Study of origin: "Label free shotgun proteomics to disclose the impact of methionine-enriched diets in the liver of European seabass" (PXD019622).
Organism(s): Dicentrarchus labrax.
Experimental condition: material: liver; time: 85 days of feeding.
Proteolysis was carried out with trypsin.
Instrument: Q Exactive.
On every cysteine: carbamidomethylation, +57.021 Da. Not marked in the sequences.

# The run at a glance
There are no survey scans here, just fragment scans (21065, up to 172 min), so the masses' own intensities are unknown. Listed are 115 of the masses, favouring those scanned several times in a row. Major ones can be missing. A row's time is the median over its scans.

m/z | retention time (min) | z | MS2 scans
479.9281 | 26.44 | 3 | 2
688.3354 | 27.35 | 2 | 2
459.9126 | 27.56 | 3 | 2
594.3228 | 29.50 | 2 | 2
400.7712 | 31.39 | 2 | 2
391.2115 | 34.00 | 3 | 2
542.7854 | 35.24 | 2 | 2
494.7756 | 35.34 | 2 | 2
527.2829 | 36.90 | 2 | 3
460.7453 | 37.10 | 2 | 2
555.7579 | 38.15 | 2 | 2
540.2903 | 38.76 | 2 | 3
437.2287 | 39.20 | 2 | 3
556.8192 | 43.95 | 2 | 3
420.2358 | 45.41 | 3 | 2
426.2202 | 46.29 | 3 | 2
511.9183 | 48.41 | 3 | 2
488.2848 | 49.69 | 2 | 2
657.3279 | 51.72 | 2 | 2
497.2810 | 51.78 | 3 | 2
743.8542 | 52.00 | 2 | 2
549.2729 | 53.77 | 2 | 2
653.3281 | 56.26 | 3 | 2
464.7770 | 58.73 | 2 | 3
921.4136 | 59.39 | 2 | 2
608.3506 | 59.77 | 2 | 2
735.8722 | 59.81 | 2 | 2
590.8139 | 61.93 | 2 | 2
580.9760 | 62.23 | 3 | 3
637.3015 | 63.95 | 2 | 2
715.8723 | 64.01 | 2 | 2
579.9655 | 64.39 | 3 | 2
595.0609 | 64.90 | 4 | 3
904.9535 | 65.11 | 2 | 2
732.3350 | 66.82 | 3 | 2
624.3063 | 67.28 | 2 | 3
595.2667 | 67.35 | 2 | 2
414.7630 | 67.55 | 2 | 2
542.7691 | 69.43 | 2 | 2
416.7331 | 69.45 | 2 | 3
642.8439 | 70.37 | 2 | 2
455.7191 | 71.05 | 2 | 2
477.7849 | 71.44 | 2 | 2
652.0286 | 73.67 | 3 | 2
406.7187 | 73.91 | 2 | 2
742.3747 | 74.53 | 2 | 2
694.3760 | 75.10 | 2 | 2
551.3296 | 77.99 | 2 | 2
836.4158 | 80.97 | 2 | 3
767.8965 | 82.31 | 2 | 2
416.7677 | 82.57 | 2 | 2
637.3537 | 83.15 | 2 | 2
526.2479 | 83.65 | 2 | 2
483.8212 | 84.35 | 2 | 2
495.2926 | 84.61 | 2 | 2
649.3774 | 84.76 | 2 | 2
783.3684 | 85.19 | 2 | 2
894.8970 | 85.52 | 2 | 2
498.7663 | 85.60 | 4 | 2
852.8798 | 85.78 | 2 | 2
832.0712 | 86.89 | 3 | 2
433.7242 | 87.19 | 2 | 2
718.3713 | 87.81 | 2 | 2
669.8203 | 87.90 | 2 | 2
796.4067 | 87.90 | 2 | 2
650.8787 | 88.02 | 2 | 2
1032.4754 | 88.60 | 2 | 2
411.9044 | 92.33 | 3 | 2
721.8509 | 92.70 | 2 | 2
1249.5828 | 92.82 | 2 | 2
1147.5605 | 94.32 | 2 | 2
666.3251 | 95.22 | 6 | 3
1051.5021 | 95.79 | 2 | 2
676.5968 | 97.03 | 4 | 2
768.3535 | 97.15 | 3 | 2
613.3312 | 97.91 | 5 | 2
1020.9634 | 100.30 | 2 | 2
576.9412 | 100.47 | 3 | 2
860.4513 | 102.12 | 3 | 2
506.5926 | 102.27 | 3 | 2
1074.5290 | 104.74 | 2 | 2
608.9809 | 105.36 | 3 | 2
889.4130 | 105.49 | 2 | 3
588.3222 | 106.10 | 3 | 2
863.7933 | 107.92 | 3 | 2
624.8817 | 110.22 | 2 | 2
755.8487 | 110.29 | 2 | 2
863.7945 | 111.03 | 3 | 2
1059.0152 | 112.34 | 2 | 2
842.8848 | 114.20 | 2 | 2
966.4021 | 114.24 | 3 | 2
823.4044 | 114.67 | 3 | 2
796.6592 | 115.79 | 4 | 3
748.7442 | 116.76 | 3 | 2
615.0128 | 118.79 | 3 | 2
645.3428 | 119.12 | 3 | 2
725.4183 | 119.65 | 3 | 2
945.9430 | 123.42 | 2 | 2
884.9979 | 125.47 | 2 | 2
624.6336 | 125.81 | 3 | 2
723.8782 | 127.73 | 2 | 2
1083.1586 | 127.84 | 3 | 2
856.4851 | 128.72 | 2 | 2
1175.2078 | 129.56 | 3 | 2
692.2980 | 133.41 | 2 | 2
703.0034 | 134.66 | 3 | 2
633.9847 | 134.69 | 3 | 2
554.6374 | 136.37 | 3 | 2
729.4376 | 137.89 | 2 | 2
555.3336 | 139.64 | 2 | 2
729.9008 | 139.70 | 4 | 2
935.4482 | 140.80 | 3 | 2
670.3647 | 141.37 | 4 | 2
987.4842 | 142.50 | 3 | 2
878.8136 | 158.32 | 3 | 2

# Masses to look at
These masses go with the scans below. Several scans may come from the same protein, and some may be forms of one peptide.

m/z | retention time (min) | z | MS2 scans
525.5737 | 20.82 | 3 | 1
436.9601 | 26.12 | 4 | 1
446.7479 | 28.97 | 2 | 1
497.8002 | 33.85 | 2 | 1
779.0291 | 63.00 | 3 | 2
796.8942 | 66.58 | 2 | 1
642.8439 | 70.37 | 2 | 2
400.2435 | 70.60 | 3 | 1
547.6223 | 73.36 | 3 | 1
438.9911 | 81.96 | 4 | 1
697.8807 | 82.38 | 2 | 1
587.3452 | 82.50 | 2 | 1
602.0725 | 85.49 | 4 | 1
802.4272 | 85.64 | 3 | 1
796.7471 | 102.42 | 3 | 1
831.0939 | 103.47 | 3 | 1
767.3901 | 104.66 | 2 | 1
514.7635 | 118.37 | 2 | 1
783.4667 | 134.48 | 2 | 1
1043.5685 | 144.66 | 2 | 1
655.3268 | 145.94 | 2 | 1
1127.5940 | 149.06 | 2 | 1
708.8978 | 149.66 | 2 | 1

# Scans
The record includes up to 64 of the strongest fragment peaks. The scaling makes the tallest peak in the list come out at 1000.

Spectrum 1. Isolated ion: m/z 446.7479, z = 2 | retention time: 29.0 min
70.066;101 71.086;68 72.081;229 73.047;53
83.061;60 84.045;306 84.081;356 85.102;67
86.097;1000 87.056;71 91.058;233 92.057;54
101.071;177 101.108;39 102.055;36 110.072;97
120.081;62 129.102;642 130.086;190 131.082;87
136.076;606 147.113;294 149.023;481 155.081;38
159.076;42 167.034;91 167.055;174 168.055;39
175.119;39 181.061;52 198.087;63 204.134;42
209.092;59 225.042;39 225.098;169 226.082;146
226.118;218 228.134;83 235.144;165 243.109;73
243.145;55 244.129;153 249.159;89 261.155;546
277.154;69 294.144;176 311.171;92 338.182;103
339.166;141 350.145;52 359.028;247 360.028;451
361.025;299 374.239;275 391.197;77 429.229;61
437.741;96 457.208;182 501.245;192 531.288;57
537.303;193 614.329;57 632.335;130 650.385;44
ID: QNLYINK (0.99)
Identified fragments:
Q-NH3 immonium: 84.045
K-NH3 immonium: 84.081
L/I immonium: 86.097
N immonium: 87.056
a1+: 101.071
K immonium: 101.108
y1-H2O+: 129.102
y1-NH3+: 130.086
Y immonium: 136.076
y1+: 147.113
b2-H2O+: 225.098
b2-NH3+: 226.082
NL internal: 228.134
b2+: 243.109
y2-H2O+: 243.145
y2-NH3+: 244.129
LY-CO internal: 249.159
y2+: 261.155
LY internal: 277.154
b3-H2O+: 338.182
b3-NH3+: 339.166
y3+: 374.239
NLY internal: 391.197
prec-H2O++: 437.741
b4-H2O+: 501.245
y4+: 537.303
b5-H2O+: 614.329
b5+: 632.335
y5+: 650.385

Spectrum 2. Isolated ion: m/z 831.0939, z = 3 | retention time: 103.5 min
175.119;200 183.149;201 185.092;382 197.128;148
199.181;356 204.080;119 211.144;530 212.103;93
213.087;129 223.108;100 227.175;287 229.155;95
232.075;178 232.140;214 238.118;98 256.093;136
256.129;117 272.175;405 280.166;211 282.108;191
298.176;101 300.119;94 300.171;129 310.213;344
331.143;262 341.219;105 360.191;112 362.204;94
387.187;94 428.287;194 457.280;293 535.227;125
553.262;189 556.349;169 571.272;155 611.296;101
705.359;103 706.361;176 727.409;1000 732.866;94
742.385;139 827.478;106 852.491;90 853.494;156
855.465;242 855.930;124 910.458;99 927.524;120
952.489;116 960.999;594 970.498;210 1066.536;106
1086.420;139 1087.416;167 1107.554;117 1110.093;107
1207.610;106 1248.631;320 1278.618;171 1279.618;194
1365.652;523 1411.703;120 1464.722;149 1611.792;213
ID: GTDPSIPLVFVSGNHDLGNTPTPR (0.99)
Identified fragments:
y1+: 175.119
b3-H2O+: 256.093
y2+: 272.175
PSI-H2O internal: 280.166
DPS-H2O internal: 282.108
PSI internal: 298.176
DPS internal: 300.119
PLV internal: 310.213
PLVF internal: 457.280
b6-H2O+: 553.262
PLVFV internal: 556.349
b6+: 571.272
y14++: 732.866
y7+: 742.385
y8+: 855.465
y16++: 855.930
y9-H2O+: 952.489
y18++: 960.999
y9+: 970.498
y10+: 1107.554
y12+: 1278.618
y12+ isotope: 1279.618
y13+: 1365.652
y14+: 1464.722
y15+: 1611.792

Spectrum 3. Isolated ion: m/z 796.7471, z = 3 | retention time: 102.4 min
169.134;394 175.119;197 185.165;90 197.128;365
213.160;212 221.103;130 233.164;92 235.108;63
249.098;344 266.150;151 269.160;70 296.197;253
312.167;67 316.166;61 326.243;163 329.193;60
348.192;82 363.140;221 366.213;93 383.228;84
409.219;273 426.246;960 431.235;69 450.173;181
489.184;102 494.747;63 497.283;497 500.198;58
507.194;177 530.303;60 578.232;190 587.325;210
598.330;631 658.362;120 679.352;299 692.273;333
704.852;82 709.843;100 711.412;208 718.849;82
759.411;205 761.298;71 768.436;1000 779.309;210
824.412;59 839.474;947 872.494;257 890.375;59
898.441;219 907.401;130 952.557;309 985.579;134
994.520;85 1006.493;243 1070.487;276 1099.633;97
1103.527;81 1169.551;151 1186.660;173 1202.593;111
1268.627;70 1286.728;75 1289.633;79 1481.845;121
ID: (pyro)-QHNSGANSKPVVSFIAGLTAPPGR (0.90)
Identified fragments:
PV-CO internal: 169.134
y1+: 175.119
PV internal: 197.128
a2+: 221.103
SF internal: 235.108
b2+: 249.098
APP internal: 266.150
PVV internal: 296.197
y3-NH3+: 312.167
y3+: 329.193
SFI internal: 348.192
b3+: 363.140
PVVS internal: 383.228
y4-NH3+: 409.219
y4+: 426.246
b4+: 450.173
b5-H2O+: 489.184
y5+: 497.283
b5+: 507.194
b6+: 578.232
y6+: 598.330
b7+: 692.273
b14-H2O++: 709.843
y7+: 711.412
b14++: 718.849
b8-H2O+: 761.298
y8+: 768.436
b8+: 779.309
y9+: 839.474
b9-NH3+: 890.375
b9+: 907.401
y10+: 952.557
y11+: 1099.633
b11+: 1103.527
y12+: 1186.660
b12+: 1202.593
b13+: 1289.633
y15+: 1481.845
Likely interfering peptide: VIIVVGDGPGFYTTR, 2+, precursor 797.44. Ions: b2+ 213.160, b3+ 326.243, y8+ 898.441, y10+ 1070.487, y11+ 1169.551, y12+ 1268.627

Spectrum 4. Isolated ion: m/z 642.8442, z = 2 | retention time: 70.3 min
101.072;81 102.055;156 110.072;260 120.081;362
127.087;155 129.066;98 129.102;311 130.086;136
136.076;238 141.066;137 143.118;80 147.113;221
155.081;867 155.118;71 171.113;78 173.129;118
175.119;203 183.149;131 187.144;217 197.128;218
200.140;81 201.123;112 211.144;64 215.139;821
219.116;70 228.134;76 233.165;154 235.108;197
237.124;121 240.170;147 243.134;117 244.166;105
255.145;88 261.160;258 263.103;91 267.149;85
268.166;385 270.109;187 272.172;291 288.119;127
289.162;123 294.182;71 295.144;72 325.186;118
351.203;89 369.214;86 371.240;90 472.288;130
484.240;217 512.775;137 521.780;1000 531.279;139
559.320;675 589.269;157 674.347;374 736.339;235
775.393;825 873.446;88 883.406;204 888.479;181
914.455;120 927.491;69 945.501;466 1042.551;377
ID: EIPGLTDSTVPR (0.99)
Identified fragments:
a1+: 102.055
PG-CO internal: 127.087
GL-CO internal: 143.118
PG internal: 155.081
GL internal: 171.113
TV-CO internal: 173.129
y1+: 175.119
IP-CO internal: 183.149
VP internal: 197.128
TV internal: 201.123
IP internal: 211.144
a2+: 215.139
b2+: 243.134
y2-NH3+: 255.145
IPG internal: 268.166
y2+: 272.172
PGLT internal: 369.214
y3+: 371.240
y4+: 472.288
PGLTD internal: 484.240
y10-H2O++: 512.775
y10++: 521.780
y5+: 559.320
y6+: 674.347
y7+: 775.393
y8+: 888.479
b9+: 914.455
y9-H2O+: 927.491
y9+: 945.501
y10+: 1042.551

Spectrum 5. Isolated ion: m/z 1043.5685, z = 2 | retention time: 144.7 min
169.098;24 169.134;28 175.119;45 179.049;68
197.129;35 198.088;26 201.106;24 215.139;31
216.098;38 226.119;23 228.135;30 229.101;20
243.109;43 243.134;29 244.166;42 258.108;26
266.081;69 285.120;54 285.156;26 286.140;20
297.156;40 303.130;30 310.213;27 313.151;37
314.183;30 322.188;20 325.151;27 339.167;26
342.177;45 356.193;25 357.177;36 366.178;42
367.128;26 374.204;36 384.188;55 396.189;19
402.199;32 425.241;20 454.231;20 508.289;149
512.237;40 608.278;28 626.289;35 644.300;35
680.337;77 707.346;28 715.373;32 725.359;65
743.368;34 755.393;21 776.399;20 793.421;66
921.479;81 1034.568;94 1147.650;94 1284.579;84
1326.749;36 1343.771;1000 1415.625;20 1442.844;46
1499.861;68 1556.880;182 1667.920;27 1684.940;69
ID: ASGSVQGGVPVLLQLGDSVFR (0.99)
Identified fragments:
VP-CO internal: 169.134
y1+: 175.119
VP internal: 197.129
b3-H2O+: 198.088
b3+: 216.098
VQ internal: 228.135
QGG internal: 243.109
b4-H2O+: 285.120
VQG internal: 285.156
LGD internal: 286.140
b4+: 303.130
PVL internal: 310.213
y2+: 322.188
VQGG internal: 342.177
a5+: 374.204
b5-H2O+: 384.188
b5+: 402.199
y4+: 508.289
b8-H2O+: 626.289
b8+: 644.300
y6+: 680.337
a9+: 715.373
b9-H2O+: 725.359
b9+: 743.368
y7-NH3+: 776.399
y7+: 793.421
y8+: 921.479
y9+: 1034.568
y10+: 1147.650
y12-NH3+: 1326.749
y12+: 1343.771
y13+: 1442.844
y14+: 1499.861
y15+: 1556.880
y16-NH3+: 1667.920
y16+: 1684.940

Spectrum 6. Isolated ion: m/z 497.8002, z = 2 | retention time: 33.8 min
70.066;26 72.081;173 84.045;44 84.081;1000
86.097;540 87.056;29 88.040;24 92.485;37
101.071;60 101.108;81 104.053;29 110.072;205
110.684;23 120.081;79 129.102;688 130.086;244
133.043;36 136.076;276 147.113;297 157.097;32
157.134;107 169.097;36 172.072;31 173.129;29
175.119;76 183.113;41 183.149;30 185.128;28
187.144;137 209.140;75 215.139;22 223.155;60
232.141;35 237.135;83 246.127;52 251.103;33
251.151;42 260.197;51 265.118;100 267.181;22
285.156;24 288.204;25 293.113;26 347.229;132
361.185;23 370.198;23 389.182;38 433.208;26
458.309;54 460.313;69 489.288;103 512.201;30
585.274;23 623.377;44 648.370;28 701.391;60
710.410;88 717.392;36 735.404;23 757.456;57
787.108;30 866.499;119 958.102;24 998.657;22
ID: KGVSYISLK (0.99)
Identified fragments:
V immonium: 72.081
K-NH3 immonium: 84.081
L/I immonium: 86.097
a1+: 101.108
y1-H2O+: 129.102
y1-NH3+: 130.086
Y immonium: 136.076
y1+: 147.113
b2-NH3+: 169.097
y2+: 260.197
b3-H2O+: 267.181
y3+: 347.229
y4+: 460.313
prec-NH3++: 489.288
y5+: 623.377
b6+: 648.370
y6+: 710.410
b7-H2O+: 717.392
b7+: 735.404
y8+: 866.499

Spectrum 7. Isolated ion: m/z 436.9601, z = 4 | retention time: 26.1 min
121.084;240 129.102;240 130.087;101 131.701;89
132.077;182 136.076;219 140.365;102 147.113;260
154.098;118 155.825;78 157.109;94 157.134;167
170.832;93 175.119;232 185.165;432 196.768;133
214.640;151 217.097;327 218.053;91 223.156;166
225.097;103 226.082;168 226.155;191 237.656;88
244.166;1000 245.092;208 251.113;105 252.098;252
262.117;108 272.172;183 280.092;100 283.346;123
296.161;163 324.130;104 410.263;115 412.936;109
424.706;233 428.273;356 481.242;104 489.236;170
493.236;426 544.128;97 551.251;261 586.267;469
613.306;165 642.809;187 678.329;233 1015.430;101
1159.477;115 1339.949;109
ID: FNQALADHSMSDRPR (0.99)
Identified fragments:
y1-H2O+: 157.109
y1+: 175.119
y3++: 214.640
b2-NH3+: 245.092
b2+: 262.117
y2+: 272.172
ADH internal: 324.130
y3-H2O+: 410.263
y7++: 424.706
y3+: 428.273
y8++: 493.236
y10++: 586.267
y5-NH3+: 613.306
y11++: 642.809
y12++: 678.329

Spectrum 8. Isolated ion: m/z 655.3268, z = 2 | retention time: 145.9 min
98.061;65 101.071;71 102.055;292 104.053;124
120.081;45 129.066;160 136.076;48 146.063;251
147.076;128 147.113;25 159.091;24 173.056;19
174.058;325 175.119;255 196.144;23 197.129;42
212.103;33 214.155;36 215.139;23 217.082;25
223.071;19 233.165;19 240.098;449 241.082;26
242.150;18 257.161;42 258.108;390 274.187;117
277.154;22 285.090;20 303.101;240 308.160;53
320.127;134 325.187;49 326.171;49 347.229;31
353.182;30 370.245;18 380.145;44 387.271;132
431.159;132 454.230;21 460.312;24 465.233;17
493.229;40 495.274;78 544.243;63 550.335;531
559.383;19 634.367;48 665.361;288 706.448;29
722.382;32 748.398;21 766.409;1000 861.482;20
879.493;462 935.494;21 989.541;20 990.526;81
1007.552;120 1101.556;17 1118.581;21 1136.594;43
ID: (ac)-MEQITDYLVR (0.99)
Identified fragments:
Q immonium: 101.071
E immonium: 102.055
M immonium: 104.053
Y immonium: 136.076
a1+: 146.063
b1+: 174.058
y1+: 175.119
IT-H2O internal: 197.129
QI-CO internal: 214.155
IT internal: 215.139
TD internal: 217.082
EQ-H2O internal: 240.098
QI internal: 242.150
y2-NH3+: 257.161
EQ internal: 258.108
y2+: 274.187
YL internal: 277.154
b2-H2O+: 285.090
b2+: 303.101
y3-NH3+: 370.245
TDY internal: 380.145
y3+: 387.271
b3+: 431.159
ITDY internal: 493.229
y8-H2O++: 495.274
b4+: 544.243
y4+: 550.335
y5+: 665.361
y6-H2O+: 748.398
y6+: 766.409
y7-H2O+: 861.482
y7+: 879.493
y8-H2O+: 989.541
y8-NH3+: 990.526
y8+: 1007.552
y9-H2O+: 1118.581
y9+: 1136.594

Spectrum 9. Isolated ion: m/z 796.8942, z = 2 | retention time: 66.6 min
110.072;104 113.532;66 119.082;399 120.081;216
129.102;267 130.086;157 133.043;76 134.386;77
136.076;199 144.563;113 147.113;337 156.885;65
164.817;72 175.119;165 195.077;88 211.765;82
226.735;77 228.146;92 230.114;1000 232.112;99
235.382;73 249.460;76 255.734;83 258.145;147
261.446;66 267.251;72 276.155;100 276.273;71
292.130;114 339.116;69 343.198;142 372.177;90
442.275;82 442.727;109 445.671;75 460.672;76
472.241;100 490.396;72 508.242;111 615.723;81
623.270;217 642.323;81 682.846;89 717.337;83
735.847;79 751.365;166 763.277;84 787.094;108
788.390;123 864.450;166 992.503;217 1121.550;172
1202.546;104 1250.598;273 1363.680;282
ID: TQLEEQLKDMTEK (0.99)
Identified fragments:
y1-H2O+: 129.102
y1-NH3+: 130.086
y1+: 147.113
b2+: 230.114
y2-H2O+: 258.145
y2+: 276.155
b3+: 343.198
LEE internal: 372.177
b4+: 472.241
y4+: 508.242
y5+: 623.270
y6+: 751.365
prec-NH3++: 788.390
y7+: 864.450
y8+: 992.503
y9+: 1121.550
y10+: 1250.598
y11+: 1363.680

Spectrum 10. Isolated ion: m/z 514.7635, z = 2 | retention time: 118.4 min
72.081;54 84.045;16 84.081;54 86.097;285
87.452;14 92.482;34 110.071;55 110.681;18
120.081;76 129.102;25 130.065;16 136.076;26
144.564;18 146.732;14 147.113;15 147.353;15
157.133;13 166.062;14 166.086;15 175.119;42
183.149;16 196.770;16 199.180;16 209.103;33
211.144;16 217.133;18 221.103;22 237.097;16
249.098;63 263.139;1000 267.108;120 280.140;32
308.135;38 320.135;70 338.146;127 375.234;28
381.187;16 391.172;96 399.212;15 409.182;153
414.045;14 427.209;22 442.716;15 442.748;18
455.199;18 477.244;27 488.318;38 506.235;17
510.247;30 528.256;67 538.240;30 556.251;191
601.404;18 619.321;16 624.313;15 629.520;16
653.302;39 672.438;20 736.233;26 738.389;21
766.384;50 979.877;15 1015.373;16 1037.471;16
ID: EHAAFPLPF (0.99)
Identified fragments:
E-H2O immonium: 84.045
L/I immonium: 86.097
H immonium: 110.071
F immonium: 120.081
y1+: 166.086
PL-CO internal: 183.149
HA internal: 209.103
PL internal: 211.144
b2-H2O+: 249.098
y2+: 263.139
b2+: 267.108
HAA internal: 280.140
b3-H2O+: 320.135
b3+: 338.146
a4+: 381.187
b4-H2O+: 391.172
b4+: 409.182
HAAF internal: 427.209
a5+: 528.256
b5-H2O+: 538.240
b5+: 556.251
b6+: 653.302
a7+: 738.389
b7+: 766.384

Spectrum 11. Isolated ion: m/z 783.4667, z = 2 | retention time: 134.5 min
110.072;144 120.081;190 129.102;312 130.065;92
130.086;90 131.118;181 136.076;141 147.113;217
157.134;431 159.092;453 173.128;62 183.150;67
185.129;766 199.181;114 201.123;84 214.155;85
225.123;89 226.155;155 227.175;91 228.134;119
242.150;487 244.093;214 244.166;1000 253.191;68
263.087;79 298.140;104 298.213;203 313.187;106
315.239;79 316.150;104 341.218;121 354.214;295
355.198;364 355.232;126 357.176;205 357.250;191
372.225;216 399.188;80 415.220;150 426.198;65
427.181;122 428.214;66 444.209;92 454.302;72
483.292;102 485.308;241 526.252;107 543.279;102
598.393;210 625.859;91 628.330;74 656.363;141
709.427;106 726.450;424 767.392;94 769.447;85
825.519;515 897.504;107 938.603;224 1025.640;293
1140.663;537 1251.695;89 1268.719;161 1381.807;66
ID: LALQDSLVQILQPK (0.99)
Identified fragments:
y1-H2O+: 129.102
y1-NH3+: 130.086
y1+: 147.113
a2+: 157.134
SL-CO internal: 173.128
b2+: 185.129
IL-CO internal: 199.181
SL internal: 201.123
LQ-CO internal: 214.155
y2-H2O+: 226.155
IL internal: 227.175
VQ internal: 228.134
LQ internal: 242.150
QD internal: 244.093
y2+: 244.166
DSL-H2O internal: 298.140
b3+: 298.213
ALQ internal: 313.187
DSL internal: 316.150
LVQ internal: 341.218
y3-H2O+: 354.214
y3-NH3+: 355.198
QIL internal: 355.232
LQD internal: 357.176
y3+: 372.225
DSLV internal: 415.220
ALQD internal: 428.214
LQDS internal: 444.209
LVQI internal: 454.302
QILQ internal: 483.292
y4+: 485.308
y5+: 598.393
y11-H2O++: 625.859
b6+: 628.330
y6-NH3+: 709.427
y6+: 726.450
y7+: 825.519
y8+: 938.603
y9+: 1025.640
y10+: 1140.663
y11-NH3+: 1251.695
y11+: 1268.719
y12+: 1381.807

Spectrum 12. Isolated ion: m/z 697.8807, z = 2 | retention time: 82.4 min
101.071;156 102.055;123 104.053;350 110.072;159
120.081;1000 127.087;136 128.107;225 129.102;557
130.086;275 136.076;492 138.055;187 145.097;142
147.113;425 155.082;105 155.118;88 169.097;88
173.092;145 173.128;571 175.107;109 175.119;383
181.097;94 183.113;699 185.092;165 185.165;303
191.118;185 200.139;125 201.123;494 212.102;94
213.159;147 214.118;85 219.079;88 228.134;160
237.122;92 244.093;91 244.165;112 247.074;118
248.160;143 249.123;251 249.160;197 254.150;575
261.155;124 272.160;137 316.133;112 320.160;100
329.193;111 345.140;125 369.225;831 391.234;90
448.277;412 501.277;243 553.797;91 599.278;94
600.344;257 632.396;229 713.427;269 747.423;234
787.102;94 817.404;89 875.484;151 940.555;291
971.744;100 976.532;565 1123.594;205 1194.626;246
ID: VTAFTQDAISLTK (0.99)
Identified fragments:
Q immonium: 101.071
F immonium: 120.081
y1-H2O+: 129.102
y1-NH3+: 130.086
TA-CO internal: 145.097
y1+: 147.113
TA-H2O internal: 155.082
TA internal: 173.092
a2+: 173.128
b2-H2O+: 183.113
b2+: 201.123
QD internal: 244.093
a3+: 244.165
y2+: 248.160
FT internal: 249.123
b3-H2O+: 254.150
b3+: 272.160
TAF internal: 320.160
TQD internal: 345.140
y4+: 448.277
y6+: 632.396
y7+: 747.423
y8+: 875.484
y9+: 976.532
y10+: 1123.594
y11+: 1194.626

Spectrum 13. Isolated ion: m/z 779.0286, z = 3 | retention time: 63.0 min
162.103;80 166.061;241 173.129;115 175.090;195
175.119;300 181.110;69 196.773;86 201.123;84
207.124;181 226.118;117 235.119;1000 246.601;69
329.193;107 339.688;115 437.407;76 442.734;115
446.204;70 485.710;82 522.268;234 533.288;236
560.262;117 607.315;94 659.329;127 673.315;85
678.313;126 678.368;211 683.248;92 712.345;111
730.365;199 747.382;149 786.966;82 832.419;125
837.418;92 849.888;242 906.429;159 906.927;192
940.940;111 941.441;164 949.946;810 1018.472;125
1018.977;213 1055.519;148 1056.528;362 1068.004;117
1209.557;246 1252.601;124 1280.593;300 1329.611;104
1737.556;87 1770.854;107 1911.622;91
ID: MAPHSLACISSSNWDRPYSR (0.90)
Identified fragments:
a2+: 175.090
y1+: 175.119
y5++: 339.688
y4+: 522.268
y5+: 678.368
y14++: 849.888
y15++: 906.429
y15++ isotope: 906.927
y16-H2O++: 940.940
y16-NH3++: 941.441
y16++: 949.946
y17++: 1018.472
y17++ isotope: 1018.977

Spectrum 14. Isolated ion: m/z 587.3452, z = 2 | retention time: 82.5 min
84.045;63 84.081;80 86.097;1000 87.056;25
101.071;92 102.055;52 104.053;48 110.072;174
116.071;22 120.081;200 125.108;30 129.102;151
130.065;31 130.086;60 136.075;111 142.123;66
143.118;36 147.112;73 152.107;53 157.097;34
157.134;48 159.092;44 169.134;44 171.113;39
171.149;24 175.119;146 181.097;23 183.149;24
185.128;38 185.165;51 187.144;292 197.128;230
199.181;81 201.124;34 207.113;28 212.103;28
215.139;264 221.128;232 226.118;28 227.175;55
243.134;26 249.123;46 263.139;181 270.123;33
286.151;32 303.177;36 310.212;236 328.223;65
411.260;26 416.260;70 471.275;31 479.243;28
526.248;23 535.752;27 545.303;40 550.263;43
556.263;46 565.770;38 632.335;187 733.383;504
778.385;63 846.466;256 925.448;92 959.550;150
ID: LTLLTSELQR (0.99)
Identified fragments:
E-H2O immonium: 84.045
L/I immonium: 86.097
Q immonium: 101.071
E immonium: 102.055
y1+: 175.119
a2+: 187.144
b2-H2O+: 197.128
LL-CO internal: 199.181
b2+: 215.139
LL internal: 227.175
EL internal: 243.134
y2-NH3+: 286.151
y2+: 303.177
b3-H2O+: 310.212
b3+: 328.223
y3+: 416.260
y8-H2O++: 471.275
y4+: 545.303
y5+: 632.335
y6+: 733.383
y7+: 846.466
y8+: 959.550

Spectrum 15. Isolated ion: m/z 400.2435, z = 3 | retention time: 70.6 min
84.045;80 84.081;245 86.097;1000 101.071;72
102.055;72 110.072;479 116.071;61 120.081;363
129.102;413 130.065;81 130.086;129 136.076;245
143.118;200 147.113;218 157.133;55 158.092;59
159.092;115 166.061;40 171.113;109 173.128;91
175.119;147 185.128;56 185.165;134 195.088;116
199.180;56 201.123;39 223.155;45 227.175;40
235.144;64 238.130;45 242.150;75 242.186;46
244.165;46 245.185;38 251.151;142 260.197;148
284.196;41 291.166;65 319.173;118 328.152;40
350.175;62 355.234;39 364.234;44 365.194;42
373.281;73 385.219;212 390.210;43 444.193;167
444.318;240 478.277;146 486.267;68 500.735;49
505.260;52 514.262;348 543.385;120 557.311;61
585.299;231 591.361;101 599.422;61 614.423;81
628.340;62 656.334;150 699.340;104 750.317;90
ID: RLDEAAVALLK (0.99)
Identified fragments:
E-H2O immonium: 84.045
K-NH3 immonium: 84.081
L/I immonium: 86.097
E immonium: 102.055
y1-H2O+: 129.102
y1-NH3+: 130.086
y1+: 147.113
AAV internal: 242.150
y2-H2O+: 242.186
y2+: 260.197
VAL internal: 284.196
AVAL internal: 355.234
y3+: 373.281
b3+: 385.219
y4+: 444.318
a4+: 486.267
b4+: 514.262
y5+: 543.385
b5+: 585.299
y6+: 614.423
a6+: 628.340
b6+: 656.334

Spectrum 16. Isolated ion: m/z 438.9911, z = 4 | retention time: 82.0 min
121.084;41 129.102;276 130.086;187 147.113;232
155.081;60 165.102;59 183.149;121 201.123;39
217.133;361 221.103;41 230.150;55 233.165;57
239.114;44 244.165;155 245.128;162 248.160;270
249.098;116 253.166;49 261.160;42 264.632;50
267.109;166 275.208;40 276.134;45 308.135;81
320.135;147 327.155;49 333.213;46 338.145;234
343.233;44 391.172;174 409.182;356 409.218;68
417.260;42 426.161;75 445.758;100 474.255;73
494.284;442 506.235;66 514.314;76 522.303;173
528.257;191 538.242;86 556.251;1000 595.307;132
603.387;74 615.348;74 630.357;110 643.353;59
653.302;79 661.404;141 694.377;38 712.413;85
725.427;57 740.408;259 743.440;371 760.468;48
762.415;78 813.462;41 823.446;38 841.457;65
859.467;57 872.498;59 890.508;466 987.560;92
Compared with scan 10, the neutral mass is about 724.42 Da heavier. Shared peaks include that scan's b2+, b3+, b4+, b5+ and b6+. Shifted by that mass: scan 10's y1+ to 890.508 (y7+ here), y2+ to 987.560 (y8+ here).
ID: EHAAFPLPFIRPETK (0.99)
Identified fragments:
y1-H2O+: 129.102
y1-NH3+: 130.086
y1+: 147.113
FP-CO internal: 217.133
y2-H2O+: 230.150
FI-CO internal: 233.165
a2+: 239.114
FP internal: 245.128
y2+: 248.160
b2-H2O+: 249.098
FI internal: 261.160
b2+: 267.109
b3-H2O+: 320.135
b6++: 327.155
b3+: 338.145
b4-H2O+: 391.172
b4+: 409.182
FIR internal: 417.260
y7++: 445.758
y4+: 474.255
y8++: 494.284
PFIR internal: 514.314
a5+: 528.257
b5-H2O+: 538.242
b5+: 556.251
y5+: 630.357
b6+: 653.302
y6-H2O+: 725.427
PFIRPE internal: 740.408
y6+: 743.440
y7-H2O+: 872.498
y7+: 890.508
y8+: 987.560

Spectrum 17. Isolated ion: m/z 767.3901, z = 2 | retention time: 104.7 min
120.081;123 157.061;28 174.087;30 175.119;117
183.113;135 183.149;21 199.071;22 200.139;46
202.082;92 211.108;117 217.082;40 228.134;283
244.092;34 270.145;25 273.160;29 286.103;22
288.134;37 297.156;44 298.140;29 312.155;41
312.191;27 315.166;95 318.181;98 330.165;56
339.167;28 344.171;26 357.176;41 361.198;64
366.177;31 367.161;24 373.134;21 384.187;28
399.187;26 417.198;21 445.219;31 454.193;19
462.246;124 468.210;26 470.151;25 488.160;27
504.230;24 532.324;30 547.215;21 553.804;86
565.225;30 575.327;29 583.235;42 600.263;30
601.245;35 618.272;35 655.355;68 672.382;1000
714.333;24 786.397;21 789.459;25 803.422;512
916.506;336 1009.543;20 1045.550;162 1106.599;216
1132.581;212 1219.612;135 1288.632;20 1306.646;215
ID: LNSSSELMPITWR (0.99)
Identified fragments:
NS-CO internal: 174.087
y1+: 175.119
SE-H2O internal: 199.071
a2+: 200.139
NS internal: 202.082
b2-NH3+: 211.108
SE internal: 217.082
b2+: 228.134
TW internal: 288.134
b3-H2O+: 297.156
b3-NH3+: 298.140
SEL-H2O internal: 312.155
PIT internal: 312.191
b3+: 315.166
SEL internal: 330.165
y2-NH3+: 344.171
y2+: 361.198
b4-H2O+: 384.187
SSEL internal: 417.198
y3-NH3+: 445.219
y3+: 462.246
y4+: 575.327
b6-H2O+: 600.263
b6-NH3+: 601.245
b6+: 618.272
y5-NH3+: 655.355
y5+: 672.382
b7-NH3+: 714.333
y6-NH3+: 786.397
y6+: 803.422
y7+: 916.506
y8+: 1045.550
y9+: 1132.581
y10+: 1219.612
y11-H2O+: 1288.632
y11+: 1306.646

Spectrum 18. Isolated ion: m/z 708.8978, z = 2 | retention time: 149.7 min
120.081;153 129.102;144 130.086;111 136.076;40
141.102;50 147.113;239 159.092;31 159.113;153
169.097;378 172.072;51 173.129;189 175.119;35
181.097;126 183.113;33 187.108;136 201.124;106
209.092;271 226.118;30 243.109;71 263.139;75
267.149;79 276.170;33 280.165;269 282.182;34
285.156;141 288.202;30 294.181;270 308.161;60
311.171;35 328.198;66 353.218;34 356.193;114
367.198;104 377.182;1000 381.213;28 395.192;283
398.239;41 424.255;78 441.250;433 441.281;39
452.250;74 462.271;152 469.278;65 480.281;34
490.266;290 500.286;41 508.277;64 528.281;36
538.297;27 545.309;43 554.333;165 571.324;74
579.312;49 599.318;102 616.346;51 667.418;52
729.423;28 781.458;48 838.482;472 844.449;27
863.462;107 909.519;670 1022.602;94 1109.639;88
ID: (pyro)-QPVSLAGNLLFFK (0.99)
Identified fragments:
F immonium: 120.081
y1-H2O+: 129.102
y1-NH3+: 130.086
y1+: 147.113
VS-CO internal: 159.113
VS-H2O internal: 169.097
GN internal: 172.072
SL-CO internal: 173.129
a2+: 181.097
SL-H2O internal: 183.113
VS internal: 187.108
SL internal: 201.124
b2+: 209.092
AGN internal: 243.109
y2-H2O+: 276.170
a3+: 280.165
GNL internal: 285.156
y2+: 294.181
b3+: 308.161
LAGN internal: 356.193
a4+: 367.198
b4-H2O+: 377.182
b4+: 395.192
GNLL internal: 398.239
y3+: 441.250
a5+: 480.281
b5-H2O+: 490.266
b5+: 508.277
y4+: 554.333
b6+: 579.312
y5+: 667.418
y6+: 781.458
y7+: 838.482
b9+: 863.462
y8+: 909.519
y9+: 1022.602
y10+: 1109.639

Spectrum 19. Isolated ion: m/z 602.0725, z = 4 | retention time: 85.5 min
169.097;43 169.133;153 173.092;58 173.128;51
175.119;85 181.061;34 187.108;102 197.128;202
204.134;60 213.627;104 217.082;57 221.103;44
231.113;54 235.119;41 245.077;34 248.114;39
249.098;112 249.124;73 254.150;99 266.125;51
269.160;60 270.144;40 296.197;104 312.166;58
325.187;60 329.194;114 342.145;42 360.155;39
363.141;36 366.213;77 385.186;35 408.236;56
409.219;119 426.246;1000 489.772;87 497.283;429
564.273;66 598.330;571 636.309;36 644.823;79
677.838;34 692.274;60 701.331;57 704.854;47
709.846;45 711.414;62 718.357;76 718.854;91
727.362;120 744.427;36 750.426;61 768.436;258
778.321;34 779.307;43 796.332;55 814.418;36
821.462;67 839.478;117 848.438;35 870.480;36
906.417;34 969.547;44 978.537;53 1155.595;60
Relative to scan 3, this peptide measures about 17.04 Da heavier. Shared peaks include scan 3's y1+, y3+, y4+, y5+, y6+, y7+, y8+ and y9+. Shifted by that mass, divided by the ion's charge: that scan's b8+ to 796.332, b14++ to 727.362.
ID: QHNSGANSKPVVSFIAGLTAPPGR (0.90)
Identified fragments:
AP internal: 169.097
PV-CO internal: 169.133
TA internal: 173.092
y1+: 175.119
VS internal: 187.108
PV internal: 197.128
y4++: 213.627
b2-H2O+: 248.114
b2-NH3+: 249.098
b2+: 266.125
TAP internal: 270.144
PVV internal: 296.197
y3-NH3+: 312.166
y3+: 329.194
b3-NH3+: 363.141
y4-H2O+: 408.236
y4-NH3+: 409.219
y4+: 426.246
y5+: 497.283
y6+: 598.330
b13-H2O++: 644.823
b7-NH3+: 692.274
y7+: 711.414
b14-H2O++: 718.357
b14-NH3++: 718.854
b14++: 727.362
y8-H2O+: 750.426
y8+: 768.436
b8-H2O+: 778.321
b8-NH3+: 779.307
b8+: 796.332
y9-H2O+: 821.462
y9+: 839.478
b9-H2O+: 906.417

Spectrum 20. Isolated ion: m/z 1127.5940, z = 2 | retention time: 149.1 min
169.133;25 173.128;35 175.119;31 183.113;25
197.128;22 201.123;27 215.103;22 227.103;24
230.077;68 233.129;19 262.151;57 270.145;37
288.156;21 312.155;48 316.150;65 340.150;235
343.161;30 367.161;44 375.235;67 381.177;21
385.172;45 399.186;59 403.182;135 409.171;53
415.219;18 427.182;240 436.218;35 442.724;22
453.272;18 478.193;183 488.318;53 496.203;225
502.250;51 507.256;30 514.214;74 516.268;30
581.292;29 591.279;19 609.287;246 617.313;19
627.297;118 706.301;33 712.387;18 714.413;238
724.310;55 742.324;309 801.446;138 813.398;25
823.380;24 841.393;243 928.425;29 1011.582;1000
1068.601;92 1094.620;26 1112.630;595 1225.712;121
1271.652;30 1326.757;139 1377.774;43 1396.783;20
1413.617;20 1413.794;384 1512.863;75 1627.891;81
ID: (pyro)-QDLSSLDVSTLTPLSPEIISR (0.99)
Identified fragments:
LS-CO internal: 173.128
y1+: 175.119
LS-H2O internal: 183.113
LS internal: 201.123
DV internal: 215.103
PE internal: 227.103
y2+: 262.151
LSS-H2O internal: 270.145
LSS internal: 288.156
a3+: 312.155
DLS internal: 316.150
b3+: 340.150
y3+: 375.235
a4+: 399.186
DLSS internal: 403.182
b4-H2O+: 409.171
SLDV internal: 415.219
b4+: 427.182
PEII internal: 453.272
y4+: 488.318
b5-H2O+: 496.203
b5+: 514.214
b6-H2O+: 609.287
b6+: 627.297
y6+: 714.413
b7-H2O+: 724.310
b7+: 742.324
y7+: 801.446
a8+: 813.398
b8-H2O+: 823.380
b8+: 841.393
b9+: 928.425
y9+: 1011.582
y10-H2O+: 1094.620
y10+: 1112.630
y11+: 1225.712
y12+: 1326.757
y13+: 1413.794
y14+: 1512.863
y15+: 1627.891

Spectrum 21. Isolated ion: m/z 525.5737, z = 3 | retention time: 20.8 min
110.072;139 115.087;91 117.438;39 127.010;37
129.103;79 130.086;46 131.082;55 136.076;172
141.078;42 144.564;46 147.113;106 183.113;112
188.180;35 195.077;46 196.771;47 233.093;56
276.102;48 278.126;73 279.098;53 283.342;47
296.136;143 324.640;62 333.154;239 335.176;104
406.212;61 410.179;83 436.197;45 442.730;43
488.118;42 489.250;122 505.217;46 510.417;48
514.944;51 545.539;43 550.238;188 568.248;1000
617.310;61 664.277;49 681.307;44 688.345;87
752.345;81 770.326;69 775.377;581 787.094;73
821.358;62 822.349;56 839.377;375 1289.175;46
ID: SAHGTNPASAQM(ox)AGMK (0.99)
Identified fragments:
H immonium: 110.072
y1-H2O+: 129.103
y1-NH3+: 130.086
a2+: 131.082
y1+: 147.113
QM(ox) internal: 276.102
b3-H2O+: 278.126
b3+: 296.136
b7-NH3++: 324.640
b7++: 333.154
y3+: 335.176
y4+: 406.212
HGTN internal: 410.179
b5-H2O+: 436.197
y5-CH4SO+: 489.250
b6-H2O+: 550.238
b6+: 568.248
y6-CH4SO+: 617.310
y6-NH3+: 664.277
y6+: 681.307
y7-CH4SO+: 688.345
y7+: 752.345
y8-CH4SO+: 775.377
y8-NH3+: 822.349
y8+: 839.377

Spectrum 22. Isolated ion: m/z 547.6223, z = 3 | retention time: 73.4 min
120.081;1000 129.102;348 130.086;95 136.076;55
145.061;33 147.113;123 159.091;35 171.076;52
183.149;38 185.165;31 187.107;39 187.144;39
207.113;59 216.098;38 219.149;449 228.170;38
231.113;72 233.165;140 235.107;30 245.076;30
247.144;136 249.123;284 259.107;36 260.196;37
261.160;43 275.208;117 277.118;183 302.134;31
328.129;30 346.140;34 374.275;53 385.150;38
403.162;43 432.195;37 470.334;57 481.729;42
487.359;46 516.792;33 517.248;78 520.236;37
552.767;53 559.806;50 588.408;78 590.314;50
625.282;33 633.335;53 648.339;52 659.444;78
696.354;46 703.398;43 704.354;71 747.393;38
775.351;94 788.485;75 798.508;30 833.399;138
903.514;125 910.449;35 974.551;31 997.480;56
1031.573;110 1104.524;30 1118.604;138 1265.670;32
ID: VFEFSGADEATLVKK (0.75); anything else (0.25)
Identified fragments:
F immonium: 120.081
y1-H2O+: 129.102
y1-NH3+: 130.086
SG internal: 145.061
y1+: 147.113
FS-CO internal: 207.113
SGA internal: 216.098
a2+: 219.149
VK internal: 228.170
FS internal: 235.107
DE internal: 245.076
b2+: 247.144
FE-CO internal: 249.123
FE-H2O internal: 259.107
y2+: 275.208
FE internal: 277.118
EAT internal: 302.134
y3+: 374.275
y4-NH3+: 470.334
y4+: 487.359
y11++: 559.806
y5+: 588.408
y12++: 633.335
y6+: 659.444
y7+: 788.485
y8+: 903.514
y9+: 974.551
y10+: 1031.573
y11+: 1118.604
y12+: 1265.670

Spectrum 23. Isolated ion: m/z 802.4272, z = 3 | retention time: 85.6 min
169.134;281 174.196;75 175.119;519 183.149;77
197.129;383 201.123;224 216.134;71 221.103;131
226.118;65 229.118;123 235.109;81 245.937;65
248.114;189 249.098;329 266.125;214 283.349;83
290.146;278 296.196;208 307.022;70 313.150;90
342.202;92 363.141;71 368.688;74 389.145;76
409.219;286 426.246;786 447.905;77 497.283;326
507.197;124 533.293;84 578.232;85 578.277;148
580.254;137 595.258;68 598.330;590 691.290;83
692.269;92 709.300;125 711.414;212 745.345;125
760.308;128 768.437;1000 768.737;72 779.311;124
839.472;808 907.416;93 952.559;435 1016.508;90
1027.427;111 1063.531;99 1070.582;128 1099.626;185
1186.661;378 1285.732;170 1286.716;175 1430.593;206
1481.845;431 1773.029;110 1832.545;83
Same neutral mass as scan 19, in a different charge state and at about the same time. The peaks in common include that scan's b2+, y1+, y4+, y5+, y6+, y7+, y8+ and y9+.
ID: QHNSGANSKPVVSFIAGLTAPPGR (0.99)
Identified fragments:
PV-CO internal: 169.134
y1+: 175.119
PV internal: 197.129
SK internal: 216.134
SF internal: 235.109
b2-H2O+: 248.114
b2-NH3+: 249.098
b2+: 266.125
PVV internal: 296.196
b3-NH3+: 363.141
y4-NH3+: 409.219
y4+: 426.246
y5+: 497.283
b5-NH3+: 507.197
b6-NH3+: 578.232
b6+: 595.258
y6+: 598.330
b7-H2O+: 691.290
b7-NH3+: 692.269
b7+: 709.300
y7+: 711.414
y8+: 768.437
b8-NH3+: 779.311
y9+: 839.472
y10+: 952.559
y22++: 1070.582
y11+: 1099.626
y12+: 1186.661
y13+: 1285.732
y15+: 1481.845

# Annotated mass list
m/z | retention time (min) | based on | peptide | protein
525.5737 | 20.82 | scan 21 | SAHGTNPASAQM(ox)AGMK | gldc
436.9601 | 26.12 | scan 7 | FNQALADHSMSDRPR | srpra
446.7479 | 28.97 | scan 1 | QNLYINK | SUCLG1
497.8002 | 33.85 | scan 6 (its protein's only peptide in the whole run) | KGVSYISLK | H15 domain-containing protein (A0A8P4G9L9) (rests on one peptide)
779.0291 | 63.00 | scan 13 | MAPHSLACISSSNWDRPYSR | gldc
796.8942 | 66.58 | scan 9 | TQLEEQLKDMTEK | grpel1
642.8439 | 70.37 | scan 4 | EIPGLTDSTVPR | rps6
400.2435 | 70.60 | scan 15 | RLDEAAVALLK | napgb
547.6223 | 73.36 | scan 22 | VFEFSGADEATLVKK (uncertain) | -
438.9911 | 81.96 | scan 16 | EHAAFPLPFIRPETK | gldc
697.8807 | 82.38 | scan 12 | VTAFTQDAISLTK | Interferon-induced GTP-binding protein Mx (Q3L897)
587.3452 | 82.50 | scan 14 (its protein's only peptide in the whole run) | LTLLTSELQR | stx7l (rests on one peptide)
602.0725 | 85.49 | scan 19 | QHNSGANSKPVVSFIAGLTAPPGR | SUCLG1
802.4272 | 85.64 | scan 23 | QHNSGANSKPVVSFIAGLTAPPGR | SUCLG1
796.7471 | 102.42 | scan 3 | (pyro)-QHNSGANSKPVVSFIAGLTAPPGR | SUCLG1
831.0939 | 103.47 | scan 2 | GTDPSIPLVFVSGNHDLGNTPTPR | CPPED1
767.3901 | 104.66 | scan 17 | LNSSSELMPITWR | gldc
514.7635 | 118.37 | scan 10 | EHAAFPLPF | gldc
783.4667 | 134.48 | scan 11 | LALQDSLVQILQPK | srpra
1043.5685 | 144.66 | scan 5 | ASGSVQGGVPVLLQLGDSVFR | D-3-phosphoglycerate dehydrogenase (A0A8C4IME7)
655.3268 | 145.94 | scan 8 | (ac)-MEQITDYLVR | sult3st1
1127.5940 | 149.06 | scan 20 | (pyro)-QDLSSLDVSTLTPLSPEIISR | eif2s3
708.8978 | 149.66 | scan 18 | (pyro)-QPVSLAGNLLFFK | D-3-phosphoglycerate dehydrogenase (A0A8C4IME7)

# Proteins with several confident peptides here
- Scans 1, 3, 19 and 23: 2 peptides of Succinate--CoA ligase [ADP/GDP-forming] subunit alpha, mitochondrial (SUCLG1, A0A8C4J0E8). These scans cover residues 26-32 and 250-273 of its 324 residues.
- Scans 5 and 18: 2 peptides of D-3-phosphoglycerate dehydrogenase (A0A8C4IME7). These scans cover residues 437-470 of its 507 residues.
- Scans 7 and 11: 2 peptides of SRP receptor subunit alpha (srpra, A0A8C4EMB8). These scans cover residues 405-418 and 584-598 of its 656 residues.
- Scans 10, 13, 16, 17 and 21: 5 peptides of Glycine cleavage system P protein (gldc, A0A8C4I757). These scans cover residues 573-585, 660-675 and 958-992 of its 1030 residues.